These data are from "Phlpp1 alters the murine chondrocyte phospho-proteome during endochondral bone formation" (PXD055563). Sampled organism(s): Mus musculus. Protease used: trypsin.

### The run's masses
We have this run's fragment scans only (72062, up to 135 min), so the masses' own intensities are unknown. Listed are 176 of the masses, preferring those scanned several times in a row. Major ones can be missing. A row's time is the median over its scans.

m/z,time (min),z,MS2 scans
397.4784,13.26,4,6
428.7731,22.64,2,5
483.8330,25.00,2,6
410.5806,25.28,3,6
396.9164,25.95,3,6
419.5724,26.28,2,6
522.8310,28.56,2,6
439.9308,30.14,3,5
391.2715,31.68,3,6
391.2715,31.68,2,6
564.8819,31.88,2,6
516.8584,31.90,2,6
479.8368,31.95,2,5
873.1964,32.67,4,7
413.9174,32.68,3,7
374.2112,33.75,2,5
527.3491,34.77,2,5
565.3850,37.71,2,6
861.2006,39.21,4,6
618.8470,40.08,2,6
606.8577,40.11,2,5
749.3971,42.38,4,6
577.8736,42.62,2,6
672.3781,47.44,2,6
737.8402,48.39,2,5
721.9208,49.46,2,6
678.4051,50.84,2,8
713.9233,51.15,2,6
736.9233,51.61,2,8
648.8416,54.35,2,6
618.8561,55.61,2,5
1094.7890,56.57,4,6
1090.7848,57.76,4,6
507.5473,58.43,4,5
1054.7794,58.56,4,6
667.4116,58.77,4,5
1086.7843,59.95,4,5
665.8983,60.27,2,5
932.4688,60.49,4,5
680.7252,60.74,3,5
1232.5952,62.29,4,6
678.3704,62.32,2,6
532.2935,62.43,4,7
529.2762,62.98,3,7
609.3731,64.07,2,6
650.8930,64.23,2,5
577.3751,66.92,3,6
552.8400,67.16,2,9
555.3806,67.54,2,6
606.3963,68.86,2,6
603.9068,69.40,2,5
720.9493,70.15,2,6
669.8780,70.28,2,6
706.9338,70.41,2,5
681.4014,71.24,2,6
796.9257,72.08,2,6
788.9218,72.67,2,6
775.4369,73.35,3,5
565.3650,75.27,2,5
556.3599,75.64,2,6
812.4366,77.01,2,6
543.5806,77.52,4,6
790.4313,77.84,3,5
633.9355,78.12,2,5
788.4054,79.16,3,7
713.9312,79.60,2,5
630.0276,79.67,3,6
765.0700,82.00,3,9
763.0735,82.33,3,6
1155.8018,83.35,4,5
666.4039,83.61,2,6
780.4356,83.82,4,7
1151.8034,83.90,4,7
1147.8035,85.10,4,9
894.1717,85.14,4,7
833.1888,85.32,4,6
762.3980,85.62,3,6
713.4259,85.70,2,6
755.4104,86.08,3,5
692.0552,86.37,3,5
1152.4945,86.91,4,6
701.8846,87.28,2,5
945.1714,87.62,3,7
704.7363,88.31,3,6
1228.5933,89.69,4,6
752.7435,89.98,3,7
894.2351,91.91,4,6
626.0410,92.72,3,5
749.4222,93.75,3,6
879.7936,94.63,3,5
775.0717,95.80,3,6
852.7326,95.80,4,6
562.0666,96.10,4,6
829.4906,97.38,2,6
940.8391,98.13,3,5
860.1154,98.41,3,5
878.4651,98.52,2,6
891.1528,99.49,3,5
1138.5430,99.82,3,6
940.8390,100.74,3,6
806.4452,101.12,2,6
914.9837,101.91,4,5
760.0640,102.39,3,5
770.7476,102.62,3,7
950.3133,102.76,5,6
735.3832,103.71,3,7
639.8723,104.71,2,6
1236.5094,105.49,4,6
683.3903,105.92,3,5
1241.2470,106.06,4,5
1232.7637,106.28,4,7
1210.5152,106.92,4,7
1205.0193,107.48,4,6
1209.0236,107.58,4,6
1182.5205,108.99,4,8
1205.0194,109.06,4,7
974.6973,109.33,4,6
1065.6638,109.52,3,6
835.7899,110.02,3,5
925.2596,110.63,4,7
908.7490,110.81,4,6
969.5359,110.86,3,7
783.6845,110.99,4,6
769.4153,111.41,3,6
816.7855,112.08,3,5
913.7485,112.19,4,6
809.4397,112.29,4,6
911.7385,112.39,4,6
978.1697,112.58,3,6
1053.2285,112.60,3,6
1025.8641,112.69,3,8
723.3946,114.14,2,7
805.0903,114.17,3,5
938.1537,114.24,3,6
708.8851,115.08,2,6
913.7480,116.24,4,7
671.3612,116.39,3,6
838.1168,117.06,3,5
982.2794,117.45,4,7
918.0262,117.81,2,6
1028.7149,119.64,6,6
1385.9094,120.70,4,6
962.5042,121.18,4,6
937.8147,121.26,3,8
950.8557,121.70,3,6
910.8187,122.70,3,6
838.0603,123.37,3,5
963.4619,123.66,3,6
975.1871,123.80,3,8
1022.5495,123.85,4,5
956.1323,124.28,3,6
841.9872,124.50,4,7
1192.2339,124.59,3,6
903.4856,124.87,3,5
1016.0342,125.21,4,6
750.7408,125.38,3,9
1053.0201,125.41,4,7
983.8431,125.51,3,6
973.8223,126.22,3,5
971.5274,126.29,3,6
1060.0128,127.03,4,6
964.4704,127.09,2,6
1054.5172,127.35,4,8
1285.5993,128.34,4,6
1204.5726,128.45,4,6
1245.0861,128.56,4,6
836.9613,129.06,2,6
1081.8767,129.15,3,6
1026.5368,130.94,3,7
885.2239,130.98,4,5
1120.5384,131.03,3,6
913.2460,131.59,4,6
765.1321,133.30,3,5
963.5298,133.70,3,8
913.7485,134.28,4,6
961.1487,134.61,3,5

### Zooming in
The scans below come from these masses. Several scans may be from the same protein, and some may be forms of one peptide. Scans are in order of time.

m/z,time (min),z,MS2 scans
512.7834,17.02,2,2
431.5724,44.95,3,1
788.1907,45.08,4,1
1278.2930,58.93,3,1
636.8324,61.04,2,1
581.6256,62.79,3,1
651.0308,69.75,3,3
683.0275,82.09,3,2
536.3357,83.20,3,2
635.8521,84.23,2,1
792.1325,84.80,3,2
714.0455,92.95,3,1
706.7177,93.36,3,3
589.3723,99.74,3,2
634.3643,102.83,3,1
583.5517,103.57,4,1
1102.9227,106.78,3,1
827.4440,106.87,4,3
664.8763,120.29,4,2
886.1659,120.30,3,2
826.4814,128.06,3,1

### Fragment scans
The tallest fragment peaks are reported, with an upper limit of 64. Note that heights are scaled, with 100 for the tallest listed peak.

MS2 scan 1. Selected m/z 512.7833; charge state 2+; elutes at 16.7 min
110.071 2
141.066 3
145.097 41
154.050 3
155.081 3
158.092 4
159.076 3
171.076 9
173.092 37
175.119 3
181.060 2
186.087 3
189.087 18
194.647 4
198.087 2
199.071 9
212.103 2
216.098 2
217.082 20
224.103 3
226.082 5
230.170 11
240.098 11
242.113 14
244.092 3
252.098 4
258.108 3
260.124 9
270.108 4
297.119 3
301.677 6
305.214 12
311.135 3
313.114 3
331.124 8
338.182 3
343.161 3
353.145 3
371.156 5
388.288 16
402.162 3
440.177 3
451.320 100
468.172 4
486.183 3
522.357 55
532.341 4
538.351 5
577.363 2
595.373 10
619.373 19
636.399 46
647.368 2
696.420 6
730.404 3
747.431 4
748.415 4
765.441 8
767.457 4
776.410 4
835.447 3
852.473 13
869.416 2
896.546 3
Likeliest peptide: TASENAK[TMTpro] [very high, 99%]
From: Isoform 2 of Inhibitor of nuclear factor kappa-B kinase-interacting protein (Ikbip, Q9DBZ1-2)
Identified fragments:
110.071 2 ?
141.066 3 int AS-18
145.097 41 a2
154.050 3 ?
155.081 3 b2-18
158.092 4 int NA-28
159.076 3 int AS
171.076 9 ?
173.092 37 b2
175.119 3 ?
181.060 2 ?
186.087 3 int NA
189.087 18 int SE-28
194.647 4 ?
198.087 2 ?
199.071 9 int SE-18
212.103 2 ?
216.098 2 int EN-28
217.082 20 int SE
224.103 3 ?
226.082 5 int EN-18
230.170 11 ?
240.098 11 ?
242.113 14 b3-18
244.092 3 int EN
252.098 4 ?
258.108 3 ?
260.124 9 b3
270.108 4 ?
297.119 3 ?
301.677 6 ?
305.214 12 tag ion
311.135 3 ?
313.114 3 int SEN-18
331.124 8 int SEN
338.182 3 ?
343.161 3 ?
353.145 3 ?
371.156 5 b4-18
388.288 16 ?
402.162 3 int ASEN
440.177 3 ?
451.320 100 y1
468.172 4 ?
486.183 3 b5-17
522.357 55 y2
532.341 4 ?
538.351 5 ?
577.363 2 ?
595.373 10 ?
619.373 19 y3-17
636.399 46 y3
647.368 2 ?
696.420 6 ?
730.404 3 ?
747.431 4 y4-18
748.415 4 y4-17
765.441 8 y4
767.457 4 ?
776.410 4 ?
835.447 3 y5-17
852.473 13 y5
869.416 2 ?
896.546 3 ?

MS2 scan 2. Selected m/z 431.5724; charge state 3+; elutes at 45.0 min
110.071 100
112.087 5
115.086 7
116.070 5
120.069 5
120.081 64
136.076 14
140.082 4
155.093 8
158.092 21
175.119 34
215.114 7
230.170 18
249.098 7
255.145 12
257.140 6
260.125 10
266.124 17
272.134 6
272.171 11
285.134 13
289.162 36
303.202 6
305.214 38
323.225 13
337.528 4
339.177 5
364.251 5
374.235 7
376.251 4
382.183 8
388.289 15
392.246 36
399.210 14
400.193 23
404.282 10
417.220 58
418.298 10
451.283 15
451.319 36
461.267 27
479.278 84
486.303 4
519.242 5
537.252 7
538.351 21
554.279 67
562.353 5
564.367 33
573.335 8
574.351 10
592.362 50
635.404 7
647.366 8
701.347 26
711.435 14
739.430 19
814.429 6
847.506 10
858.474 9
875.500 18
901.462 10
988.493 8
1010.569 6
Likeliest peptide: [TMTpro]-SSLFHQGGR [very high, 99%]
From: Nucleoporin Nup43 (Nup43, P59235)
Identified fragments:
110.071 100 imm. H
112.087 5 imm. R-17
115.086 7 ?
116.070 5 ?
120.069 5 ?
120.081 64 imm. F
136.076 14 ?
140.082 4 ?
155.093 8 ?
158.092 21 y1-17
175.119 34 y1
215.114 7 y2-17
230.170 18 ?
249.098 7 ?
255.145 12 ?
257.140 6 int FH-28
260.125 10 ?
266.124 17 int HQ
272.134 6 y3-17
272.171 11 ?
285.134 13 int FH
289.162 36 y3
303.202 6 ?
305.214 38 tag ion
323.225 13 ?
337.528 4 ?
339.177 5 ?
364.251 5 a1
374.235 7 ?
376.251 4 ?
382.183 8 ?
388.289 15 ?
392.246 36 b1
399.210 14 y7-17^2
400.193 23 y4-17
404.282 10 ?
417.220 58 y4
418.298 10 ?
451.283 15 a2
451.319 36 ?
461.267 27 b2-18
479.278 84 b2
486.303 4 ?
519.242 5 ?
537.252 7 y5-17
538.351 21 ?
554.279 67 y5
562.353 5 ?
564.367 33 a3
573.335 8 ?
574.351 10 b3-18
592.362 50 b3
635.404 7 ?
647.366 8 ?
701.347 26 y6
711.435 14 a4
739.430 19 b4
814.429 6 y7
847.506 10 ?
858.474 9 b5-18
875.500 18 ?
901.462 10 y8
988.493 8 ?
1010.569 6 ?

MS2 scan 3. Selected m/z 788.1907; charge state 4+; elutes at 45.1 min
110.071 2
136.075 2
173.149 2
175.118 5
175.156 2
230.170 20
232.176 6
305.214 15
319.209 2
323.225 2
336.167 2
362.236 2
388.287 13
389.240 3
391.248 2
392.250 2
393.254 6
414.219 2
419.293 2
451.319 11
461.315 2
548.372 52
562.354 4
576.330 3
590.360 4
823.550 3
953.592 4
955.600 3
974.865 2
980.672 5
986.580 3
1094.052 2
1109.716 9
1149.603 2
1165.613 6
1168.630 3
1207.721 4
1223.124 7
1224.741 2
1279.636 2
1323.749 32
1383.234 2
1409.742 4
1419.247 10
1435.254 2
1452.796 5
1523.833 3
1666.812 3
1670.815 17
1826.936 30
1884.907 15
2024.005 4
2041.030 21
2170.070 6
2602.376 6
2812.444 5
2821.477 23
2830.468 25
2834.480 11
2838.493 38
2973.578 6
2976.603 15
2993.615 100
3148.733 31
Likeliest peptide: [TMTpro]-REGK[TMTpro]EDEASTDVDEK[TMTpro]PK[TMTpro] [very high, 99%]
From: Monocarboxylate transporter 1 (Slc16a1, P53986)
Identified fragments:
110.071 2 ?
136.075 2 ?
173.149 2 ?
175.118 5 ?
175.156 2 ?
230.170 20 ?
232.176 6 ?
305.214 15 tag ion
319.209 2 ?
323.225 2 ?
336.167 2 ?
362.236 2 ?
388.287 13 ?
389.240 3 ?
391.248 2 ?
392.250 2 ?
393.254 6 ?
414.219 2 ?
419.293 2 ?
451.319 11 y1
461.315 2 b1
548.372 52 y2
562.354 4 ?
576.330 3 ?
590.360 4 b2
823.550 3 ?
953.592 4 ?
955.600 3 ?
974.865 2 ?
980.672 5 y3
986.580 3 ?
1094.052 2 ?
1109.716 9 y4
1149.603 2 ?
1165.613 6 ?
1168.630 3 ?
1207.721 4 y5-17
1223.124 7 ?
1224.741 2 y5
1279.636 2 ?
1323.749 32 b6
1383.234 2 ?
1409.742 4 ?
1419.247 10 ?
1435.254 2 ?
1452.796 5 b7
1523.833 3 b8
1666.812 3 ?
1670.815 17 ?
1826.936 30 b11
1884.907 15 ?
2024.005 4 b13-17
2041.030 21 b13
2170.070 6 b14
2602.376 6 b15
2812.444 5 ?
2821.477 23 ?
2830.468 25 ?
2834.480 11 ?
2838.493 38 ?
2973.578 6 ?
2976.603 15 ?
2993.615 100 ?
3148.733 31 ?

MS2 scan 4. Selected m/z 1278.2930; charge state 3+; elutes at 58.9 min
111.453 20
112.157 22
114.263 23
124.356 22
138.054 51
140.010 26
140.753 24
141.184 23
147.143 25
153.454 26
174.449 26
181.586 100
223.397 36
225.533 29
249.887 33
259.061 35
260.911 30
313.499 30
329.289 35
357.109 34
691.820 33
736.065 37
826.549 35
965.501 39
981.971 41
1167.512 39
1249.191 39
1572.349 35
Likeliest peptide: [TMTpro]-EM[Oxidation]VQAIPPINYPQMTALNC[Carbamidomethyl]TSSTTTPTSRM[Oxidation]R [very low, 25%]; alternatively [TMTpro]-EM[Oxidation]VQAIPPINYPQM[Oxidation]TALNC[Carbamidomethyl]TSSTTTPTSRMR [very low, 25%]; alternatively [TMTpro]-EMVQAIPPINYPQM[Oxidation]TALNC[Carbamidomethyl]TSSTTTPTSRM[Oxidation]R [very low, 10%]; alternatively another sequence or form [low, 40%]
From: Potassium/sodium hyperpolarization-activated cyclic nucleotide-gated channel 1 (Hcn1, O88704), if the peptide is right
Identified fragments under the best match:
111.453 20 ?
112.157 22 ?
114.263 23 ?
124.356 22 ?
138.054 51 ?
140.010 26 ?
140.753 24 ?
141.184 23 ?
147.143 25 ?
153.454 26 ?
174.449 26 ?
181.586 100 ?
223.397 36 ?
225.533 29 ?
249.887 33 ?
259.061 35 ?
260.911 30 ?
313.499 30 ?
329.289 35 ?
357.109 34 ?
691.820 33 ?
736.065 37 ?
826.549 35 ?
965.501 39 y8
981.971 41 ?
1167.512 39 ?
1249.191 39 ?
1572.349 35 ?

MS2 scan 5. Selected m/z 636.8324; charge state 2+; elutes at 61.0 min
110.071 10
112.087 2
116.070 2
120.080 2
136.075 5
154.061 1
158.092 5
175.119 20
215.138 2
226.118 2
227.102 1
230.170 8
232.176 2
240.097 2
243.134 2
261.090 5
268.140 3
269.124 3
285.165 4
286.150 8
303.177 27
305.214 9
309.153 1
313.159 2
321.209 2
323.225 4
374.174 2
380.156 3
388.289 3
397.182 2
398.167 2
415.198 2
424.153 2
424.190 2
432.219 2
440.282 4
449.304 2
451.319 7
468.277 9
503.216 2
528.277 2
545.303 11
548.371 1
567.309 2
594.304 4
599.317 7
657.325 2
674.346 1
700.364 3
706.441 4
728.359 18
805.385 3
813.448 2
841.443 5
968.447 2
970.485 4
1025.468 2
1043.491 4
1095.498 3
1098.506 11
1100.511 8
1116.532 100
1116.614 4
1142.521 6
Likeliest peptide: [TMTpro]-YMELEQR [very high, 99%]
From: Cytospin-A (Specc1l, Q2KN98)
Identified fragments:
110.071 10 ?
112.087 2 imm. R-17
116.070 2 ?
120.080 2 ?
136.075 5 imm. Y
154.061 1 ?
158.092 5 y1-17
175.119 20 y1
215.138 2 ?
226.118 2 ?
227.102 1 ?
230.170 8 ?
232.176 2 ?
240.097 2 ?
243.134 2 ?
261.090 5 ?
268.140 3 ?
269.124 3 ?
285.165 4 y2-18
286.150 8 y2-17
303.177 27 y2
305.214 9 tag ion
309.153 1 ?
313.159 2 ?
321.209 2 ?
323.225 4 ?
374.174 2 int MEL
380.156 3 ?
388.289 3 ?
397.182 2 ?
398.167 2 ?
415.198 2 ?
424.153 2 ?
424.190 2 ?
432.219 2 y3
440.282 4 a1
449.304 2 ?
451.319 7 ?
468.277 9 b1
503.216 2 int MELE
528.277 2 y4-17
545.303 11 y4
548.371 1 ?
567.309 2 ?
594.304 4 ?
599.317 7 b2
657.325 2 y5-17
674.346 1 y5
700.364 3 a3
706.441 4 ?
728.359 18 b3
805.385 3 y6
813.448 2 a4
841.443 5 b4
968.447 2 ?
970.485 4 b5
1025.468 2 ?
1043.491 4 ?
1095.498 3 ?
1098.506 11 ?
1100.511 8 ?
1116.532 100 ?
1116.614 4 ?
1142.521 6 ?

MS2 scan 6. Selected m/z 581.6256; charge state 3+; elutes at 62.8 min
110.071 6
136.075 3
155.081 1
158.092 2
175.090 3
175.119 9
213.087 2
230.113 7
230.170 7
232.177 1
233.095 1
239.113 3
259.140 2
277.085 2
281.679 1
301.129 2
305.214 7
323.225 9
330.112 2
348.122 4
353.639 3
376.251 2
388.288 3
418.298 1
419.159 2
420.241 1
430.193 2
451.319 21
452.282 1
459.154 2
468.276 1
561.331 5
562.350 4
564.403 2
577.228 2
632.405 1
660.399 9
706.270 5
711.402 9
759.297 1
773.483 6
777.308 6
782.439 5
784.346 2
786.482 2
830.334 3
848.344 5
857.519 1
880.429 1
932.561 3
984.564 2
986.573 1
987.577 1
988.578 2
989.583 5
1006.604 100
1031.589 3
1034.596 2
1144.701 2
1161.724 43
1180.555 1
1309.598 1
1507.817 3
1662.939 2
Likeliest peptide: TQEAM[Oxidation]EAALAMEK[TMTpro] [very high, 99%]
From: Ferritin light chain 1 (Ftl1, P29391)
Identified fragments:
110.071 6 ?
136.075 3 ?
155.081 1 ?
158.092 2 ?
175.090 3 ?
175.119 9 ?
213.087 2 b2-17
230.113 7 b2
230.170 7 ?
232.177 1 ?
233.095 1 ?
239.113 3 ?
259.140 2 ?
277.085 2 ?
281.679 1 y2-18^2
301.129 2 ?
305.214 7 tag ion
323.225 9 ?
330.112 2 int EAM[Oxidation]-18
348.122 4 int EAM[Oxidation]
353.639 3 ?
376.251 2 ?
388.288 3 ?
418.298 1 ?
419.159 2 int AM[Oxidation]EA
420.241 1 ?
430.193 2 b4
451.319 21 y1
452.282 1 ?
459.154 2 ?
468.276 1 ?
561.331 5 ?
562.350 4 y2-18
564.403 2 ?
577.228 2 b5
632.405 1 ?
660.399 9 ?
706.270 5 b6
711.402 9 y3
759.297 1 b7-18
773.483 6 ?
777.308 6 b7
782.439 5 y4
784.346 2 b8-64
786.482 2 ?
830.334 3 b8-18
848.344 5 b8
857.519 1 ?
880.429 1 ?
932.561 3 ?
984.564 2 ?
986.573 1 ?
987.577 1 ?
988.578 2 ?
989.583 5 ?
1006.604 100 ?
1031.589 3 ?
1034.596 2 ?
1144.701 2 ?
1161.724 43 ?
1180.555 1 ?
1309.598 1 ?
1507.817 3 ?
1662.939 2 ?

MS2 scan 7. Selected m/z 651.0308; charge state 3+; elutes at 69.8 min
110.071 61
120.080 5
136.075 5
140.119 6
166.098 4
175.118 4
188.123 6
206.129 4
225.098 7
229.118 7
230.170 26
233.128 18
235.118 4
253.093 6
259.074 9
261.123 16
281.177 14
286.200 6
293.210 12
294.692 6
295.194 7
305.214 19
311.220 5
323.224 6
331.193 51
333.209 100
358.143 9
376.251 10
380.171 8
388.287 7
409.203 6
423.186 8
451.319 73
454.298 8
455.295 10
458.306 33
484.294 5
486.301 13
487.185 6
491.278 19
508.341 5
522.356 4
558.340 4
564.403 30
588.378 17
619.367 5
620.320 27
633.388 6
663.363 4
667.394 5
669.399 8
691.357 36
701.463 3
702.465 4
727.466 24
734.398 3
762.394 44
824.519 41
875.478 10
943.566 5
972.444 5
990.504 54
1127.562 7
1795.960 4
Likeliest peptide: [TMTpro]-ADEAALDHPYLK[TMTpro] [very high, 99%]
From: COMM domain-containing protein 3 (Commd3, Q63829)
Identified fragments:
110.071 61 imm. H
120.080 5 ?
136.075 5 imm. Y
140.119 6 ?
166.098 4 ?
175.118 4 ?
188.123 6 ?
206.129 4 ?
225.098 7 int DH-28
229.118 7 int LD
230.170 26 ?
233.128 18 int PY-28
235.118 4 int HP
253.093 6 int DH
259.074 9 ?
261.123 16 int PY
281.177 14 ?
286.200 6 ?
293.210 12 ?
294.692 6 ?
295.194 7 ?
305.214 19 tag ion
311.220 5 ?
323.224 6 ?
331.193 51 ?
333.209 100 ?
358.143 9 ?
376.251 10 b1
380.171 8 ?
388.287 7 ?
409.203 6 ?
423.186 8 ?
451.319 73 y1
454.298 8 ?
455.295 10 ?
458.306 33 ?
484.294 5 ?
486.301 13 ?
487.185 6 ?
491.278 19 b2
508.341 5 ?
522.356 4 ?
558.340 4 ?
564.403 30 y2
588.378 17 ?
619.367 5 ?
620.320 27 b3
633.388 6 ?
663.363 4 a4
667.394 5 ?
669.399 8 ?
691.357 36 b4
701.463 3 ?
702.465 4 ?
727.466 24 y3
734.398 3 a5
762.394 44 b5
824.519 41 y4
875.478 10 b6
943.566 5 ?
972.444 5 ?
990.504 54 b7
1127.562 7 b8
1795.960 4 ?

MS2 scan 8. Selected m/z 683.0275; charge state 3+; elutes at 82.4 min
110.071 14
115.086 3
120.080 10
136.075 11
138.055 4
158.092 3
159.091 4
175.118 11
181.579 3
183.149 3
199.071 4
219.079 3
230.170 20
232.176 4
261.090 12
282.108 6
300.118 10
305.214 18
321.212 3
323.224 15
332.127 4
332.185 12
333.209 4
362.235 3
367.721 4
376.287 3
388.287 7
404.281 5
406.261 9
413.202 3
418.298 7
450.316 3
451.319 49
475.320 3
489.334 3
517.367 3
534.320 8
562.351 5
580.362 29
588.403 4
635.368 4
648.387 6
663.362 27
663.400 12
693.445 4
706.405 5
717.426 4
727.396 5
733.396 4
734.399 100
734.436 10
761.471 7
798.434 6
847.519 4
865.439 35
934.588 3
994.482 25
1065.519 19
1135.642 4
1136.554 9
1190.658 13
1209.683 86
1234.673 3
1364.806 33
Relative to scan 6, this peptide measures about 304.21 Da heavier. The peaks in common include that scan's y1. Shifted by that mass: that scan's b2 to 534.320, b4 to 734.399.
Likeliest peptide: [TMTpro]-TQEAMEAALAM[Oxidation]EK[TMTpro] [very high, 99%]
From: Ferritin light chain 1 (Ftl1, P29391)
Identified fragments:
110.071 14 ?
115.086 3 ?
120.080 10 ?
136.075 11 ?
138.055 4 ?
158.092 3 ?
159.091 4 ?
175.118 11 ?
181.579 3 ?
183.149 3 ?
199.071 4 ?
219.079 3 int AM[Oxidation]
230.170 20 ?
232.176 4 ?
261.090 12 int ME
282.108 6 ?
300.118 10 ?
305.214 18 tag ion
321.212 3 ?
323.224 15 ?
332.127 4 int EAM
332.185 12 ?
333.209 4 ?
362.235 3 ?
367.721 4 ?
376.287 3 ?
388.287 7 ?
404.281 5 ?
406.261 9 b1
413.202 3 ?
418.298 7 ?
450.316 3 ?
451.319 49 y1
475.320 3 ?
489.334 3 ?
517.367 3 ?
534.320 8 b2
562.351 5 y2-18
580.362 29 y2
588.403 4 ?
635.368 4 a3
648.387 6 ?
663.362 27 b3
663.400 12 y3-64
693.445 4 ?
706.405 5 a4
717.426 4 ?
727.396 5 y3
733.396 4 ?
734.399 100 b4
734.436 10 y4-64
761.471 7 ?
798.434 6 y4
847.519 4 y5-64
865.439 35 b5
934.588 3 ?
994.482 25 b6
1065.519 19 b7
1135.642 4 ?
1136.554 9 b8
1190.658 13 ?
1209.683 86 ?
1234.673 3 ?
1364.806 33 ?

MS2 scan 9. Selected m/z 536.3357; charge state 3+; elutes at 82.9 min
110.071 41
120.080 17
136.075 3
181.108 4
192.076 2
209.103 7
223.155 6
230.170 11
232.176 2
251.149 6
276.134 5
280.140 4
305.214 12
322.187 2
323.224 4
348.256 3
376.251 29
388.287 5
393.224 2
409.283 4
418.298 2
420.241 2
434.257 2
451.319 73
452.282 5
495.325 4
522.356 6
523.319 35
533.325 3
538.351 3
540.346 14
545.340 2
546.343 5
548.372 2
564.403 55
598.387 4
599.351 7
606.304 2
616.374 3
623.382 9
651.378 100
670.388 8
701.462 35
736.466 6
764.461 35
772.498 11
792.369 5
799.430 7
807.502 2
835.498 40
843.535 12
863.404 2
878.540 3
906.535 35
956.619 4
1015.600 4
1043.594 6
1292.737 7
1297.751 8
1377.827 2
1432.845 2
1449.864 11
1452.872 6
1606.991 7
Likeliest peptide: [TMTpro]-AFQIAAHLK[TMTpro] [very high, 99%]
From: Isoform 2 of Inhibitor of nuclear factor kappa-B kinase-interacting protein (Ikbip, Q9DBZ1-2)
Identified fragments:
110.071 41 imm. H
120.080 17 imm. F
136.075 3 ?
181.108 4 int AH-28
192.076 2 ?
209.103 7 int AH
223.155 6 int HL-28
230.170 11 ?
232.176 2 ?
251.149 6 int HL
276.134 5 int FQ
280.140 4 int AAH
305.214 12 tag ion
322.187 2 int AHL
323.224 4 ?
348.256 3 a1
376.251 29 b1
388.287 5 ?
393.224 2 int IAAH
409.283 4 ?
418.298 2 ?
420.241 2 ?
434.257 2 ?
451.319 73 y1
452.282 5 ?
495.325 4 a2
522.356 6 ?
523.319 35 b2
533.325 3 ?
538.351 3 ?
540.346 14 ?
545.340 2 ?
546.343 5 ?
548.372 2 ?
564.403 55 y2
598.387 4 ?
599.351 7 ?
606.304 2 ?
616.374 3 y8^2
623.382 9 a3
651.378 100 b3
670.388 8 ?
701.462 35 y3
736.466 6 a4
764.461 35 b4
772.498 11 y4
792.369 5 ?
799.430 7 ?
807.502 2 a5
835.498 40 b5
843.535 12 y5
863.404 2 ?
878.540 3 a6
906.535 35 b6
956.619 4 y6
1015.600 4 a7
1043.594 6 b7
1292.737 7 ?
1297.751 8 ?
1377.827 2 ?
1432.845 2 ?
1449.864 11 ?
1452.872 6 ?
1606.991 7 prec

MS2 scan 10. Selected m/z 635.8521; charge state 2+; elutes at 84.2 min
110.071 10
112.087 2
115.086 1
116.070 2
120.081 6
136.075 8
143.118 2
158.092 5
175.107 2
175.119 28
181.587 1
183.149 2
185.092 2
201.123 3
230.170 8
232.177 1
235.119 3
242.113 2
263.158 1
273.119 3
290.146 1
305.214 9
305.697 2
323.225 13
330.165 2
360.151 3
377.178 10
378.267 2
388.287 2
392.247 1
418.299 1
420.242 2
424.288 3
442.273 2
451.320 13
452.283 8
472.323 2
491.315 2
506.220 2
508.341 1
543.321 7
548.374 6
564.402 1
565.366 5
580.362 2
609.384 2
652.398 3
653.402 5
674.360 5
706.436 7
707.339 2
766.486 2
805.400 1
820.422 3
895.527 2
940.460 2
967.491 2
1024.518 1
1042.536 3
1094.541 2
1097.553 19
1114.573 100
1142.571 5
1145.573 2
Likeliest peptide: [TMTpro]-FLSLESDR [very high, 99%]
From: Isoform 2 of Inhibitor of nuclear factor kappa-B kinase-interacting protein (Ikbip, Q9DBZ1-2)
Identified fragments:
110.071 10 ?
112.087 2 imm. R-17
115.086 1 ?
116.070 2 ?
120.081 6 imm. F
136.075 8 ?
143.118 2 ?
158.092 5 y1-17
175.107 2 ?
175.119 28 y1
181.587 1 ?
183.149 2 ?
185.092 2 ?
201.123 3 ?
230.170 8 ?
232.177 1 ?
235.119 3 ?
242.113 2 ?
263.158 1 ?
273.119 3 y2-17
290.146 1 y2
305.214 9 tag ion
305.697 2 ?
323.225 13 ?
330.165 2 int SLE
360.151 3 y3-17
377.178 10 y3
378.267 2 ?
388.287 2 ?
392.247 1 ?
418.299 1 ?
420.242 2 ?
424.288 3 a1
442.273 2 ?
451.320 13 ?
452.283 8 b1
472.323 2 ?
491.315 2 ?
506.220 2 y4
508.341 1 ?
543.321 7 ?
548.374 6 ?
564.402 1 ?
565.366 5 b2
580.362 2 ?
609.384 2 ?
652.398 3 b3
653.402 5 ?
674.360 5 ?
706.436 7 ?
707.339 2 ?
766.486 2 ?
805.400 1 ?
820.422 3 ?
895.527 2 ?
940.460 2 ?
967.491 2 ?
1024.518 1 ?
1042.536 3 ?
1094.541 2 ?
1097.553 19 ?
1114.573 100 ?
1142.571 5 ?
1145.573 2 ?

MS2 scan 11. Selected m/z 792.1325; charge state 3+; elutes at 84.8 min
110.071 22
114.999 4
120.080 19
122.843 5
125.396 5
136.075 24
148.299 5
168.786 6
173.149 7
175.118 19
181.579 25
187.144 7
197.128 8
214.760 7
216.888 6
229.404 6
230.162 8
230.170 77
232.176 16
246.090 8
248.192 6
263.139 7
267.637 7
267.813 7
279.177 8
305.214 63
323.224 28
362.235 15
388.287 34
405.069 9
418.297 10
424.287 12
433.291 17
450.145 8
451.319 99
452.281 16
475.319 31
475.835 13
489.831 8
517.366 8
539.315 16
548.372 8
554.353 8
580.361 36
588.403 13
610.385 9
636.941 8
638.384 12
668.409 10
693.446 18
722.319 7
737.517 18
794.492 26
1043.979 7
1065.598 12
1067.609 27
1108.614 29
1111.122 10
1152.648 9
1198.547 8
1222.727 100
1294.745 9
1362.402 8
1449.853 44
Likeliest peptide: [TMTpro]-K[TMTpro]QIEDLNMTLEK[TMTpro] [very high, 99%]
From: Cytospin-A (Specc1l, Q2KN98)
Identified fragments:
110.071 22 ?
114.999 4 ?
120.080 19 ?
122.843 5 ?
125.396 5 ?
136.075 24 ?
148.299 5 ?
168.786 6 ?
173.149 7 ?
175.118 19 ?
181.579 25 ?
187.144 7 ?
197.128 8 ?
214.760 7 ?
216.888 6 ?
229.404 6 ?
230.162 8 ?
230.170 77 ?
232.176 16 ?
246.090 8 ?
248.192 6 ?
263.139 7 ?
267.637 7 ?
267.813 7 ?
279.177 8 ?
305.214 63 tag ion
323.224 28 ?
362.235 15 ?
388.287 34 ?
405.069 9 ?
418.297 10 ?
424.287 12 b2-18^2
433.291 17 b2^2
450.145 8 ?
451.319 99 y1
452.281 16 ?
475.319 31 ?
475.835 13 ?
489.831 8 b3^2
517.366 8 ?
539.315 16 ?
548.372 8 ?
554.353 8 b4^2
580.361 36 y2
588.403 13 ?
610.385 9 ?
636.941 8 ?
638.384 12 ?
668.409 10 b6^2
693.446 18 y3
722.319 7 ?
737.517 18 b1
794.492 26 y4
1043.979 7 ?
1065.598 12 ?
1067.609 27 ?
1108.614 29 ?
1111.122 10 ?
1152.648 9 ?
1198.547 8 ?
1222.727 100 b5
1294.745 9 ?
1362.402 8 ?
1449.853 44 b7

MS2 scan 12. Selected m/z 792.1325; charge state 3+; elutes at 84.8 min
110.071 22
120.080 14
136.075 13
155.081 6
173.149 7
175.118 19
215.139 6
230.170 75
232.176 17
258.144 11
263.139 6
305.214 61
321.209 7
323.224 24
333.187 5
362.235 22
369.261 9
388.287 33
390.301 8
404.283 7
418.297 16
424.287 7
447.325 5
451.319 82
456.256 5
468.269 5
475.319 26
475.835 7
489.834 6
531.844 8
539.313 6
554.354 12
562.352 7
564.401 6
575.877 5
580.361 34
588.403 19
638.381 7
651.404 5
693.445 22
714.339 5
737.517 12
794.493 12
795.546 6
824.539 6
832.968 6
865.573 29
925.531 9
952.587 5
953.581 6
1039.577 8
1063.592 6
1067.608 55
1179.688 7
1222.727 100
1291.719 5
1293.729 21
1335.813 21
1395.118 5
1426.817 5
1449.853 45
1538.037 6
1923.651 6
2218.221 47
Same precursor as scan 11 and at about the same time. Recurring here: scan 11's b3^2, b4^2, b5, b7, y1, y2, y3 and y4.
Likeliest peptide: [TMTpro]-K[TMTpro]QIEDLNMTLEK[TMTpro] [very high, 99%]
From: Cytospin-A (Specc1l, Q2KN98)
Identified fragments:
110.071 22 ?
120.080 14 ?
136.075 13 ?
155.081 6 ?
173.149 7 ?
175.118 19 ?
215.139 6 ?
230.170 75 ?
232.176 17 ?
258.144 11 ?
263.139 6 ?
305.214 61 tag ion
321.209 7 ?
323.224 24 ?
333.187 5 ?
362.235 22 ?
369.261 9 b1^2
388.287 33 ?
390.301 8 ?
404.283 7 ?
418.297 16 ?
424.287 7 b2-18^2
447.325 5 ?
451.319 82 y1
456.256 5 ?
468.269 5 ?
475.319 26 ?
475.835 7 ?
489.834 6 b3^2
531.844 8 ?
539.313 6 ?
554.354 12 b4^2
562.352 7 y2-18
564.401 6 ?
575.877 5 ?
580.361 34 y2
588.403 19 ?
638.381 7 ?
651.404 5 ?
693.445 22 y3
714.339 5 ?
737.517 12 b1
794.493 12 y4
795.546 6 ?
824.539 6 ?
832.968 6 b9-17^2
865.573 29 b2
925.531 9 y5
952.587 5 ?
953.581 6 ?
1039.577 8 y6
1063.592 6 ?
1067.608 55 ?
1179.688 7 ?
1222.727 100 b5
1291.719 5 ?
1293.729 21 ?
1335.813 21 b6
1395.118 5 ?
1426.817 5 ?
1449.853 45 b7
1538.037 6 ?
1923.651 6 ?
2218.221 47 ?

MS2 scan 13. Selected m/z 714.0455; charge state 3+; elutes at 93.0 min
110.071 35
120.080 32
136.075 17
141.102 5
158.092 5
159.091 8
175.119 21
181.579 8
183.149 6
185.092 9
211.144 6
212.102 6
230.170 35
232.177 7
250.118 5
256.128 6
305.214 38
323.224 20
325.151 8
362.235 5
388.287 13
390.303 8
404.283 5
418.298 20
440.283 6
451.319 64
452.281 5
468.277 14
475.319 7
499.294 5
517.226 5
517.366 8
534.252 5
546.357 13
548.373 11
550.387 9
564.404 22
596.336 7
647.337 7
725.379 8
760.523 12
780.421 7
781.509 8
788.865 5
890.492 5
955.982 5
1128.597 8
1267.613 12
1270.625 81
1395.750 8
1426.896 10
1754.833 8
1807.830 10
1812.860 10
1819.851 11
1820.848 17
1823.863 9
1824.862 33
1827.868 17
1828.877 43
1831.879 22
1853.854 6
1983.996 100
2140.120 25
Likeliest peptide: [TMTpro]-YQEC[Carbamidomethyl]EALVEQLK[TMTpro], carrying a sodium ion in place of a proton (+21.982 Da) at an undetermined site [low, 40%]; alternatively another sequence or form [low, 60%]
From: Isoform 2 of Inhibitor of nuclear factor kappa-B kinase-interacting protein (Ikbip, Q9DBZ1-2), if the peptide is right
Identified fragments:
110.071 35 ?
120.080 32 ?
136.075 17 imm. Y
141.102 5 ?
158.092 5 ?
159.091 8 ?
175.119 21 ?
181.579 8 ?
183.149 6 ?
185.092 9 ?
211.144 6 ?
212.102 6 ?
230.170 35 ?
232.177 7 ?
250.118 5 ?
256.128 6 ?
305.214 38 tag ion
323.224 20 ?
325.151 8 ?
362.235 5 ?
388.287 13 ?
390.303 8 ?
404.283 5 ?
418.298 20 ?
440.283 6 a1
451.319 64 y1
452.281 5 ?
468.277 14 b1
475.319 7 ?
499.294 5 ?
517.226 5 ?
517.366 8 ?
534.252 5 ?
546.357 13 ?
548.373 11 ?
550.387 9 ?
564.404 22 y2
596.336 7 b2
647.337 7 ?
725.379 8 b3
760.523 12 ?
780.421 7 ?
781.509 8 ?
788.865 5 ?
890.492 5 ?
955.982 5 ?
1128.597 8 ?
1267.613 12 ?
1270.625 81 ?
1395.750 8 ?
1426.896 10 ?
1754.833 8 ?
1807.830 10 ?
1812.860 10 ?
1819.851 11 ?
1820.848 17 ?
1823.863 9 ?
1824.862 33 ?
1827.868 17 ?
1828.877 43 ?
1831.879 22 ?
1853.854 6 ?
1983.996 100 ?
2140.120 25 prec

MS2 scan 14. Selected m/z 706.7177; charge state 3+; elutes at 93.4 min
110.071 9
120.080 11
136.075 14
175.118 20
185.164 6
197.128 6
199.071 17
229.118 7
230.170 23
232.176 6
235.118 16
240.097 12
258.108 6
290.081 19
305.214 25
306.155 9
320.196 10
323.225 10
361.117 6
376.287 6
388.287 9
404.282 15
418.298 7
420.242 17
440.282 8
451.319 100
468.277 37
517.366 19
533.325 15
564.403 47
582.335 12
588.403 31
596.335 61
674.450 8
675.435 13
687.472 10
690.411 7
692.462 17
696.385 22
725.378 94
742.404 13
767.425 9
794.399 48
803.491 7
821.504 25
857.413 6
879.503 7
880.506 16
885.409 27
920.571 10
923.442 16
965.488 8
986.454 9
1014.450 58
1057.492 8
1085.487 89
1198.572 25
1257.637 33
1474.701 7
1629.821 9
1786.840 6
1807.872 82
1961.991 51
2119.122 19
Likeliest peptide: [TMTpro]-YQEC[Carbamidomethyl]EALVEQLK[TMTpro] [very high, 99%]
From: Isoform 2 of Inhibitor of nuclear factor kappa-B kinase-interacting protein (Ikbip, Q9DBZ1-2)
Identified fragments:
110.071 9 ?
120.080 11 ?
136.075 14 imm. Y
175.118 20 ?
185.164 6 ?
197.128 6 ?
199.071 17 ?
229.118 7 int VE
230.170 23 ?
232.176 6 ?
235.118 16 ?
240.097 12 int QE-18
258.108 6 int QE
290.081 19 int EC[Carbamidomethyl]
305.214 25 tag ion
306.155 9 ?
320.196 10 ?
323.225 10 ?
361.117 6 int C[Carbamidomethyl]EA
376.287 6 ?
388.287 9 ?
404.282 15 ?
418.298 7 ?
420.242 17 ?
440.282 8 a1
451.319 100 y1
468.277 37 b1
517.366 19 ?
533.325 15 ?
564.403 47 y2
582.335 12 ?
588.403 31 ?
596.335 61 b2
674.450 8 y3-18
675.435 13 y3-17
687.472 10 ?
690.411 7 ?
692.462 17 y3
696.385 22 ?
725.378 94 b3
742.404 13 ?
767.425 9 ?
794.399 48 ?
803.491 7 y4-18
821.504 25 y4
857.413 6 a4
879.503 7 ?
880.506 16 ?
885.409 27 b4
920.571 10 y5
923.442 16 ?
965.488 8 ?
986.454 9 a5
1014.450 58 b5
1057.492 8 a6
1085.487 89 b6
1198.572 25 b7
1257.637 33 ?
1474.701 7 ?
1629.821 9 ?
1786.840 6 ?
1807.872 82 ?
1961.991 51 ?
2119.122 19 ?

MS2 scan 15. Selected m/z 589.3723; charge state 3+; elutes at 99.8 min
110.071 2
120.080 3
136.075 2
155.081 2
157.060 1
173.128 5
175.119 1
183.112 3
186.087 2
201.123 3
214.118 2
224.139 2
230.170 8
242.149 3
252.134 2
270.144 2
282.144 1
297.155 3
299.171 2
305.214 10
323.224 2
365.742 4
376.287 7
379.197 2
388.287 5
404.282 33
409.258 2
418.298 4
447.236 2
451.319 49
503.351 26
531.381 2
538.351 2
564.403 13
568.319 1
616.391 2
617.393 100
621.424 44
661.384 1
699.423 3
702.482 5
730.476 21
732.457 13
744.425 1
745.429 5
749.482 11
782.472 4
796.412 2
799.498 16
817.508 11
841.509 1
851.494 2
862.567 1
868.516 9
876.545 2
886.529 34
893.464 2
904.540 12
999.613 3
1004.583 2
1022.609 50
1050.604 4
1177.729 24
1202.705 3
Likeliest peptide: [TMTpro]-VVNISSLQGLK[TMTpro] [very high, 99%]
From: Carbonyl reductase [NADPH] 3 (Cbr3, Q8K354)
Identified fragments:
110.071 2 ?
120.080 3 ?
136.075 2 ?
155.081 2 ?
157.060 1 ?
173.128 5 int IS-28
175.119 1 ?
183.112 3 int IS-18
186.087 2 int QG
201.123 3 int IS
214.118 2 int VN
224.139 2 ?
230.170 8 ?
242.149 3 int LQ
252.134 2 ?
270.144 2 ?
282.144 1 ?
297.155 3 ?
299.171 2 int LQG
305.214 10 tag ion
323.224 2 ?
365.742 4 ?
376.287 7 a1
379.197 2 ?
388.287 5 ?
404.282 33 b1
409.258 2 ?
418.298 4 ?
447.236 2 ?
451.319 49 y1
503.351 26 b2
531.381 2 ?
538.351 2 ?
564.403 13 y2
568.319 1 ?
616.391 2 ?
617.393 100 b3
621.424 44 y3
661.384 1 ?
699.423 3 ?
702.482 5 a4
730.476 21 b4
732.457 13 y4-17
744.425 1 ?
745.429 5 ?
749.482 11 y4
782.472 4 ?
796.412 2 ?
799.498 16 b5-18
817.508 11 b5
841.509 1 ?
851.494 2 ?
862.567 1 y5
868.516 9 ?
876.545 2 a6
886.529 34 b6-18
893.464 2 ?
904.540 12 b6
999.613 3 b7-18
1004.583 2 ?
1022.609 50 ?
1050.604 4 ?
1177.729 24 ?
1202.705 3 b9

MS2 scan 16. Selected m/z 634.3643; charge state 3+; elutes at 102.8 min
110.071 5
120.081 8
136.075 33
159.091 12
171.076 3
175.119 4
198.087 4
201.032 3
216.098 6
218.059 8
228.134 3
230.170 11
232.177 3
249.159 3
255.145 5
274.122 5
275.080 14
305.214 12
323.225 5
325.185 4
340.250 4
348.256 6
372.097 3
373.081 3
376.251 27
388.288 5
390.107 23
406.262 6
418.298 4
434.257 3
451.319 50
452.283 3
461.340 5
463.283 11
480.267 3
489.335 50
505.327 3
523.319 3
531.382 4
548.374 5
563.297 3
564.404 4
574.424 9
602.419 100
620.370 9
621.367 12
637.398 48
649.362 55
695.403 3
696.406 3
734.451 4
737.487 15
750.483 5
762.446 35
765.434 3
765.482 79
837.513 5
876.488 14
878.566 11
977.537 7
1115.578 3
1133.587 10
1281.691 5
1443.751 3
Likeliest peptide: [TMTpro]-TGWINTSSIWK[TMTpro] [very high, 99%]
From: Isoleucine--tRNA ligase, mitochondrial (Iars2, Q8BIJ6)
Identified fragments:
110.071 5 ?
120.081 8 ?
136.075 33 ?
159.091 12 imm. W
171.076 3 ?
175.119 4 ?
198.087 4 ?
201.032 3 ?
216.098 6 ?
218.059 8 ?
228.134 3 ?
230.170 11 ?
232.177 3 ?
249.159 3 ?
255.145 5 ?
274.122 5 ?
275.080 14 ?
305.214 12 tag ion
323.225 5 ?
325.185 4 ?
340.250 4 ?
348.256 6 ?
372.097 3 ?
373.081 3 ?
376.251 27 ?
388.288 5 ?
390.107 23 ?
406.262 6 b1
418.298 4 ?
434.257 3 ?
451.319 50 y1
452.283 3 ?
461.340 5 ?
463.283 11 b2
480.267 3 ?
489.335 50 ?
505.327 3 ?
523.319 3 ?
531.382 4 ?
548.374 5 ?
563.297 3 ?
564.404 4 ?
574.424 9 ?
602.419 100 ?
620.370 9 y2-17
621.367 12 a3
637.398 48 y2
649.362 55 b3
695.403 3 ?
696.406 3 ?
734.451 4 a4
737.487 15 ?
750.483 5 y3
762.446 35 b4
765.434 3 ?
765.482 79 ?
837.513 5 y4
876.488 14 b5
878.566 11 ?
977.537 7 b6
1115.578 3 ?
1133.587 10 b8-18
1281.691 5 ?
1443.751 3 ?

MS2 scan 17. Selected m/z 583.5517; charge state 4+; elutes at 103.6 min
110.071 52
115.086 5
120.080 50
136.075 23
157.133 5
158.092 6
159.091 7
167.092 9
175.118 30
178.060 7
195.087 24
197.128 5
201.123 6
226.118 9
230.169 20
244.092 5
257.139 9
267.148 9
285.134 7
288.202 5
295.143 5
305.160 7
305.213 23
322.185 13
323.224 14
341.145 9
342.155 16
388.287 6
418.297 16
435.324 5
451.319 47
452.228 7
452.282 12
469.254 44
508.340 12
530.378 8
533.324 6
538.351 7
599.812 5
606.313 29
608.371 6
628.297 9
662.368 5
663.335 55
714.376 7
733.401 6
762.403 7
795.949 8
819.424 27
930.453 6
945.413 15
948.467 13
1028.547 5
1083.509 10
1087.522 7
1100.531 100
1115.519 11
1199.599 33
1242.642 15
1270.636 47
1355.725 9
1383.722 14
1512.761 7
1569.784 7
Likeliest peptide: [TMTpro]-FFDRDDVALEGVGHFFR [very high, 99%]
From: Ferritin light chain 1 (Ftl1, P29391)
Identified fragments:
110.071 52 imm. H
115.086 5 ?
120.080 50 imm. F
136.075 23 ?
157.133 5 ?
158.092 6 y1-17
159.091 7 ?
167.092 9 int GH-28
175.118 30 y1
178.060 7 ?
195.087 24 int GH
197.128 5 ?
201.123 6 ?
226.118 9 ?
230.169 20 ?
244.092 5 ?
257.139 9 int HF-28
267.148 9 int FF-28
285.134 7 int HF
288.202 5 ?
295.143 5 int FF
305.160 7 y2-17
305.213 23 tag ion
322.185 13 y2
323.224 14 ?
341.145 9 ?
342.155 16 int GHF
388.287 6 ?
418.297 16 ?
435.324 5 ?
451.319 47 ?
452.228 7 y3-17
452.282 12 b1
469.254 44 y3
508.340 12 ?
530.378 8 ?
533.324 6 ?
538.351 7 ?
599.812 5 ?
606.313 29 y4
608.371 6 ?
628.297 9 ?
662.368 5 ?
663.335 55 y5
714.376 7 b3
733.401 6 ?
762.403 7 y6
795.949 8 ?
819.424 27 y7
930.453 6 y8-18
945.413 15 ?
948.467 13 y8
1028.547 5 ?
1083.509 10 b6-17
1087.522 7 ?
1100.531 100 b6
1115.519 11 ?
1199.599 33 b7
1242.642 15 a8
1270.636 47 b8
1355.725 9 a9
1383.722 14 b9
1512.761 7 b10
1569.784 7 b11

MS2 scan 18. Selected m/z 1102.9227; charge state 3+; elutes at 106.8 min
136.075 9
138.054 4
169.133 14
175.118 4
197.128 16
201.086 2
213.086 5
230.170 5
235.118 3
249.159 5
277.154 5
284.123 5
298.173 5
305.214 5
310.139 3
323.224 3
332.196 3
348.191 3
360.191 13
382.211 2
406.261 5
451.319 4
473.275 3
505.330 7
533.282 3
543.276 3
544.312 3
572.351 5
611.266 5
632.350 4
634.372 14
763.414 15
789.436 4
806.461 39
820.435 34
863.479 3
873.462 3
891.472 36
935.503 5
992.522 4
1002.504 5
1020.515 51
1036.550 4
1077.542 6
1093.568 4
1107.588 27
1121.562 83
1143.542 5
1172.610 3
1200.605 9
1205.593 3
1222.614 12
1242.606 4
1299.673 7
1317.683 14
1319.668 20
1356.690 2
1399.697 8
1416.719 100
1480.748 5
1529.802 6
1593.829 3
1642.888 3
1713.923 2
Likeliest peptide: [TMTpro]-TVEEGAETPVYLALLPPDATEPHGQLVR [very high, 99%]
From: Carbonyl reductase [NADPH] 3 (Cbr3, Q8K354)
Identified fragments:
136.075 9 imm. Y
138.054 4 ?
169.133 14 int PV-28
175.118 4 y1
197.128 16 int PV
201.086 2 int AE
213.086 5 int PD
230.170 5 ?
235.118 3 int PH
249.159 5 int YL-28
277.154 5 int YL
284.123 5 int PDA
298.173 5 int TPV
305.214 5 tag ion
310.139 3 int PPD
323.224 3 ?
332.196 3 ?
348.191 3 int YLA
360.191 13 int PVY
382.211 2 ?
406.261 5 b1
451.319 4 ?
473.275 3 int PVYL
505.330 7 b2
533.282 3 int PHGQL
543.276 3 ?
544.312 3 int PVYLA
572.351 5 y5
611.266 5 int PPDATE
632.350 4 int PHGQLV
634.372 14 b3
763.414 15 b4
789.436 4 y7-17
806.461 39 y7
820.435 34 b5
863.479 3 a6
873.462 3 b6-18
891.472 36 b6
935.503 5 y8
992.522 4 a7
1002.504 5 b7-18
1020.515 51 b7
1036.550 4 y9
1077.542 6 ?
1093.568 4 a8
1107.588 27 y10
1121.562 83 b8
1143.542 5 ?
1172.610 3 ?
1200.605 9 b9-18
1205.593 3 y11-17
1222.614 12 y11
1242.606 4 ?
1299.673 7 b10-18
1317.683 14 b10
1319.668 20 y12
1356.690 2 ?
1399.697 8 y13-17
1416.719 100 y13
1480.748 5 b11
1529.802 6 y14
1593.829 3 b12
1642.888 3 y15
1713.923 2 y16

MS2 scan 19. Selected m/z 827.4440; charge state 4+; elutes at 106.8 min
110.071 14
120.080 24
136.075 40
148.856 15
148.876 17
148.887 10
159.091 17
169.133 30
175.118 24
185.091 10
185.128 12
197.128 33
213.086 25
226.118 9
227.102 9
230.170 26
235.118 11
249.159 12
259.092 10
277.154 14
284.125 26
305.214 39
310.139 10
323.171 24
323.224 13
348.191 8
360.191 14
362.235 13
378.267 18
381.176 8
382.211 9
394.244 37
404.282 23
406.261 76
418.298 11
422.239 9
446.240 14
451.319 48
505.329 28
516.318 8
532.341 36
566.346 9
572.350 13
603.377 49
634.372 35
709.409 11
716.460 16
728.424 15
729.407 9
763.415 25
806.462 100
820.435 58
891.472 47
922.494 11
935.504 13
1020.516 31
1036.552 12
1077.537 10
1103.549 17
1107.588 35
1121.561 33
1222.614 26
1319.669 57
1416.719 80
The same neutral mass as scan 18, at another charge and at about the same time. Recurring here: that scan's y5, y7, y8, y9, y10, y11, y12 and y13.
Likeliest peptide: [TMTpro]-TVEEGAETPVYLALLPPDATEPHGQLVR [very high, 99%]
From: Carbonyl reductase [NADPH] 3 (Cbr3, Q8K354)
Identified fragments:
110.071 14 imm. H
120.080 24 ?
136.075 40 imm. Y
148.856 15 ?
148.876 17 ?
148.887 10 ?
159.091 17 ?
169.133 30 int PV-28
175.118 24 y1
185.091 10 int PD-28
185.128 12 int LA
197.128 33 int PV
213.086 25 int PD
226.118 9 ?
227.102 9 int EP
230.170 26 ?
235.118 11 int PH
249.159 12 int YL-28
259.092 10 int EE
277.154 14 int YL
284.125 26 int PDA
305.214 39 tag ion
310.139 10 int PPD
323.171 24 ?
323.224 13 ?
348.191 8 int YLA
360.191 14 int PVY
362.235 13 ?
378.267 18 a1
381.176 8 int PPDA
382.211 9 ?
394.244 37 ?
404.282 23 ?
406.261 76 b1
418.298 11 ?
422.239 9 ?
446.240 14 ?
451.319 48 ?
505.329 28 b2
516.318 8 ?
532.341 36 ?
566.346 9 ?
572.350 13 y5
603.377 49 ?
634.372 35 b3
709.409 11 y6
716.460 16 ?
728.424 15 ?
729.407 9 y20^3
763.415 25 b4
806.462 100 y7
820.435 58 b5
891.472 47 b6
922.494 11 ?
935.504 13 y8
1020.516 31 b7
1036.552 12 y9
1077.537 10 ?
1103.549 17 b8-18
1107.588 35 y10
1121.561 33 b8
1222.614 26 y11
1319.669 57 y12
1416.719 80 y13

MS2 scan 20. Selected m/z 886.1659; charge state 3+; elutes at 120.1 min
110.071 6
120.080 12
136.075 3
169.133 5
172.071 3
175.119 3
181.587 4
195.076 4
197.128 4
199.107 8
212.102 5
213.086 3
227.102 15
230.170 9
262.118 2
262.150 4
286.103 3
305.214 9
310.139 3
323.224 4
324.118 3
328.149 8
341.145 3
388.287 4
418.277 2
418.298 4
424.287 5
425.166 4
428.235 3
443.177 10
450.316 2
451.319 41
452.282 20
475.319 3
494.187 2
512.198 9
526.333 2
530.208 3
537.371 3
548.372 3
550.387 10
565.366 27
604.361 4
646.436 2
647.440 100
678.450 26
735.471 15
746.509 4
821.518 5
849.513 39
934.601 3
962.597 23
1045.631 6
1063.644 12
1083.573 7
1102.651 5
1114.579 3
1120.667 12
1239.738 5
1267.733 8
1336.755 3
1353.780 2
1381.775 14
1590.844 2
Likeliest peptide: [TMTpro]-FLLGNLTGFNPETDSVPVK[TMTpro] [very high, 99%]
From: Isoleucine--tRNA ligase, mitochondrial (Iars2, Q8BIJ6)
Identified fragments:
110.071 6 ?
120.080 12 imm. F
136.075 3 ?
169.133 5 int VP-28
172.071 3 int GN
175.119 3 ?
181.587 4 ?
195.076 4 ?
197.128 4 int VP
199.107 8 int PE-28
212.102 5 int NP
213.086 3 ?
227.102 15 int PE
230.170 9 ?
262.118 2 int FN
262.150 4 ?
286.103 3 ?
305.214 9 tag ion
310.139 3 int PET-18
323.224 4 ?
324.118 3 ?
328.149 8 int PET
341.145 3 int NPE
388.287 4 ?
418.277 2 ?
418.298 4 ?
424.287 5 a1
425.166 4 ?
428.235 3 ?
443.177 10 int PETD
450.316 2 ?
451.319 41 y1
452.282 20 b1
475.319 3 ?
494.187 2 ?
512.198 9 ?
526.333 2 ?
530.208 3 int PETDS
537.371 3 a2
548.372 3 ?
550.387 10 y2
565.366 27 b2
604.361 4 ?
646.436 2 ?
647.440 100 y3
678.450 26 b3
735.471 15 b4
746.509 4 y4
821.518 5 a5
849.513 39 b5
934.601 3 a6
962.597 23 b6
1045.631 6 b7-18
1063.644 12 b7
1083.573 7 ?
1102.651 5 b8-18
1114.579 3 ?
1120.667 12 b8
1239.738 5 a9
1267.733 8 b9
1336.755 3 ?
1353.780 2 a10
1381.775 14 b10
1590.844 2 b12-17

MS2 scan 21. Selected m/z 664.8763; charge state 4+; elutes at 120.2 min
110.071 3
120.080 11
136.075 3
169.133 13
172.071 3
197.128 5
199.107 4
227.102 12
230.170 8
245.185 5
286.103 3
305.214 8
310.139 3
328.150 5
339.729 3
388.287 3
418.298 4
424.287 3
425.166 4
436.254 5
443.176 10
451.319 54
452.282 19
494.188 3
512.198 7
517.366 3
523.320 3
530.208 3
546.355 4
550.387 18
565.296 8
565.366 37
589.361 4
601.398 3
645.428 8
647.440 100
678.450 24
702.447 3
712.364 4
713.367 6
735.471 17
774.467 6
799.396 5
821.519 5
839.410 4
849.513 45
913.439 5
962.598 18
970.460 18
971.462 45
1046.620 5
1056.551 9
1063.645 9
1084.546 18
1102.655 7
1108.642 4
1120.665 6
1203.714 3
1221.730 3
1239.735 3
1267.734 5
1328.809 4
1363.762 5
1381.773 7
Same neutral mass as scan 20, at another charge and at about the same time. Shared peaks include scan 20's b6, b7, b8, b9, b10, y1, y2 and y3.
Likeliest peptide: [TMTpro]-FLLGNLTGFNPETDSVPVK[TMTpro] [very high, 99%]
From: Isoleucine--tRNA ligase, mitochondrial (Iars2, Q8BIJ6)
Identified fragments:
110.071 3 ?
120.080 11 imm. F
136.075 3 ?
169.133 13 int VP-28
172.071 3 int GN
197.128 5 int VP
199.107 4 int PE-28
227.102 12 int PE
230.170 8 ?
245.185 5 ?
286.103 3 ?
305.214 8 tag ion
310.139 3 int PET-18
328.150 5 int PET
339.729 3 ?
388.287 3 ?
418.298 4 ?
424.287 3 a1
425.166 4 ?
436.254 5 ?
443.176 10 int PETD
451.319 54 y1
452.282 19 b1
494.188 3 ?
512.198 7 ?
517.366 3 ?
523.320 3 ?
530.208 3 int PETDS
546.355 4 ?
550.387 18 y2
565.296 8 ?
565.366 37 b2
589.361 4 ?
601.398 3 ?
645.428 8 ?
647.440 100 y3
678.450 24 b3
702.447 3 ?
712.364 4 ?
713.367 6 ?
735.471 17 b4
774.467 6 ?
799.396 5 ?
821.519 5 a5
839.410 4 ?
849.513 45 b5
913.439 5 ?
962.598 18 b6
970.460 18 ?
971.462 45 ?
1046.620 5 b7-17
1056.551 9 ?
1063.645 9 b7
1084.546 18 ?
1102.655 7 b8-18
1108.642 4 ?
1120.665 6 b8
1203.714 3 ?
1221.730 3 ?
1239.735 3 a9
1267.734 5 b9
1328.809 4 ?
1363.762 5 b10-18
1381.773 7 b10
Probable second peptide in the scan: [TMTpro]-MEFSGGGLLL/2 at m/z 664.37, with 245.185 = y2, 565.296 = b2, 712.364 = b3, 799.396 = b4, 913.439 = b6, 970.460 = b7

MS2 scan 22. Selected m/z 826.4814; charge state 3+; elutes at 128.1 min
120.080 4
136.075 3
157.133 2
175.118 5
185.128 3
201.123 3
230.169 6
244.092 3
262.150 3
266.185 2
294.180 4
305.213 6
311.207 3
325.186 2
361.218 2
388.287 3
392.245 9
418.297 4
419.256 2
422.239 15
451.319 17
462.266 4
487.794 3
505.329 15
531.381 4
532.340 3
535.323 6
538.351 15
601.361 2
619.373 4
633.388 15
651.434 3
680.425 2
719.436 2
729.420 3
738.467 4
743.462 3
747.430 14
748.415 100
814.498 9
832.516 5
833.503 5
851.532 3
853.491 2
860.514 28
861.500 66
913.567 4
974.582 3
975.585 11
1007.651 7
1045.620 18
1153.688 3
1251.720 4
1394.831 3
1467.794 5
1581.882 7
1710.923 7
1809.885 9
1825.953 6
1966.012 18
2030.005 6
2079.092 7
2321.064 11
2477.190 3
Likeliest peptide: [TMTpro]-NLSQLPPVQIVMDSLSK[TMTpro] [very high, 99%]
From: Hydroxyacid-oxoacid transhydrogenase, mitochondrial (Adhfe1, Q8R0N6)
Identified fragments:
120.080 4 ?
136.075 3 ?
157.133 2 ?
175.118 5 ?
185.128 3 ?
201.123 3 ?
230.169 6 ?
244.092 3 ?
262.150 3 ?
266.185 2 ?
294.180 4 ?
305.213 6 tag ion
311.207 3 ?
325.186 2 ?
361.218 2 ?
388.287 3 ?
392.245 9 ?
418.297 4 ?
419.256 2 b1
422.239 15 ?
451.319 17 y1
462.266 4 ?
487.794 3 ?
505.329 15 ?
531.381 4 ?
532.340 3 b2
535.323 6 ?
538.351 15 y2
601.361 2 b3-18
619.373 4 b3
633.388 15 ?
651.434 3 y3
680.425 2 ?
719.436 2 a4
729.420 3 b4-18
738.467 4 y4
743.462 3 ?
747.430 14 b4
748.415 100 ?
814.498 9 ?
832.516 5 a5
833.503 5 ?
851.532 3 ?
853.491 2 y5
860.514 28 b5
861.500 66 ?
913.567 4 ?
974.582 3 ?
975.585 11 ?
1007.651 7 ?
1045.620 18 ?
1153.688 3 b8
1251.720 4 ?
1394.831 3 b10
1467.794 5 ?
1581.882 7 ?
1710.923 7 ?
1809.885 9 ?
1825.953 6 ?
1966.012 18 ?
2030.005 6 ?
2079.092 7 ?
2321.064 11 ?
2477.190 3 ?
Probable second peptide in the scan: [TMTpro]-SLQDIIAILGM[Oxidation]DELSEEDK[TMTpro]LTVSR/4 at m/z 825.70, with 175.118 = y1, 262.150 = y2, 361.218 = y3, 462.266 = y4, 505.329 = b2, 633.388 = b3, 748.415 = b4, 861.500 = b5, 974.582 = b6, 1007.651 = y6, 1045.620 = b7, 1251.720 = y8, 1467.794 = y10

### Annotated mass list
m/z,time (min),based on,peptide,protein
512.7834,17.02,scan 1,TASENAK[TMTpro],Ikbip
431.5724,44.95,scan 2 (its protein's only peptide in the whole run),[TMTpro]-SSLFHQGGR,Nup43 (rests on one peptide)
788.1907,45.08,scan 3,[TMTpro]-REGK[TMTpro]EDEASTDVDEK[TMTpro]PK[TMTpro],Slc16a1
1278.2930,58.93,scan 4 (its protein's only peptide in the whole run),[TMTpro]-EM[Oxidation]VQAIPPINYPQMTALNC[Carbamidomethyl]TSSTTTPTSRM[Oxidation]R (only a guess),"Hcn1, if the peptide is right (rests on one peptide)"
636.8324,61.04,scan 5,[TMTpro]-YMELEQR,Specc1l
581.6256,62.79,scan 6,TQEAM[Oxidation]EAALAMEK[TMTpro],Ftl1
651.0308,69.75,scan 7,[TMTpro]-ADEAALDHPYLK[TMTpro],Commd3
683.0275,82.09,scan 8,[TMTpro]-TQEAMEAALAM[Oxidation]EK[TMTpro],Ftl1
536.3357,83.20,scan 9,[TMTpro]-AFQIAAHLK[TMTpro],Ikbip
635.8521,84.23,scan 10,[TMTpro]-FLSLESDR,Ikbip
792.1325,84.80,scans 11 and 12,[TMTpro]-K[TMTpro]QIEDLNMTLEK[TMTpro],Specc1l
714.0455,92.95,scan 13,[TMTpro]-YQEC[Carbamidomethyl]EALVEQLK[TMTpro] with a sodium ion in place of a proton (+21.982 Da) (unlocalised) (only a guess),"Ikbip, if the peptide is right"
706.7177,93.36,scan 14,[TMTpro]-YQEC[Carbamidomethyl]EALVEQLK[TMTpro],Ikbip
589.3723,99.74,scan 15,[TMTpro]-VVNISSLQGLK[TMTpro],Cbr3
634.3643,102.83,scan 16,[TMTpro]-TGWINTSSIWK[TMTpro],Iars2
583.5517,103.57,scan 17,[TMTpro]-FFDRDDVALEGVGHFFR,Ftl1
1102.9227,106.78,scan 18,[TMTpro]-TVEEGAETPVYLALLPPDATEPHGQLVR,Cbr3
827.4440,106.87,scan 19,[TMTpro]-TVEEGAETPVYLALLPPDATEPHGQLVR,Cbr3
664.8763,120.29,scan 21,[TMTpro]-FLLGNLTGFNPETDSVPVK[TMTpro],Iars2
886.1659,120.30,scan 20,[TMTpro]-FLLGNLTGFNPETDSVPVK[TMTpro],Iars2
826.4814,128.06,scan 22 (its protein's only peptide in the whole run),[TMTpro]-NLSQLPPVQIVMDSLSK[TMTpro],Adhfe1 (rests on one peptide)

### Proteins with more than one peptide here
- Scans 1, 9, 10 and 14: 4 peptides of Isoform 2 of Inhibitor of nuclear factor kappa-B kinase-interacting protein (Ikbip, Q9DBZ1-2). These scans cover residues 97-117, 228-234 and 257-264 of its 345 residues. Scan 13 may belong here too.
- Scans 5, 11 and 12: 2 peptides of Cytospin-A (Specc1l, Q2KN98). These scans cover residues 489-495 and 661-672 of its 1118 residues.
- Scans 6, 8 and 17: 2 peptides of Ferritin light chain 1 (Ftl1, P29391). These scans cover residues 37-53 and 93-105 of its 183 residues.
- Scans 15, 18 and 19: 2 peptides of Carbonyl reductase [NADPH] 3 (Cbr3, Q8K354). These scans cover residues 135-145 and 243-270 of its 277 residues.
- Scans 16, 20 and 21: 2 peptides of Isoleucine--tRNA ligase, mitochondrial (Iars2, Q8BIJ6). These scans cover residues 732-750 and 861-871 of its 1012 residues.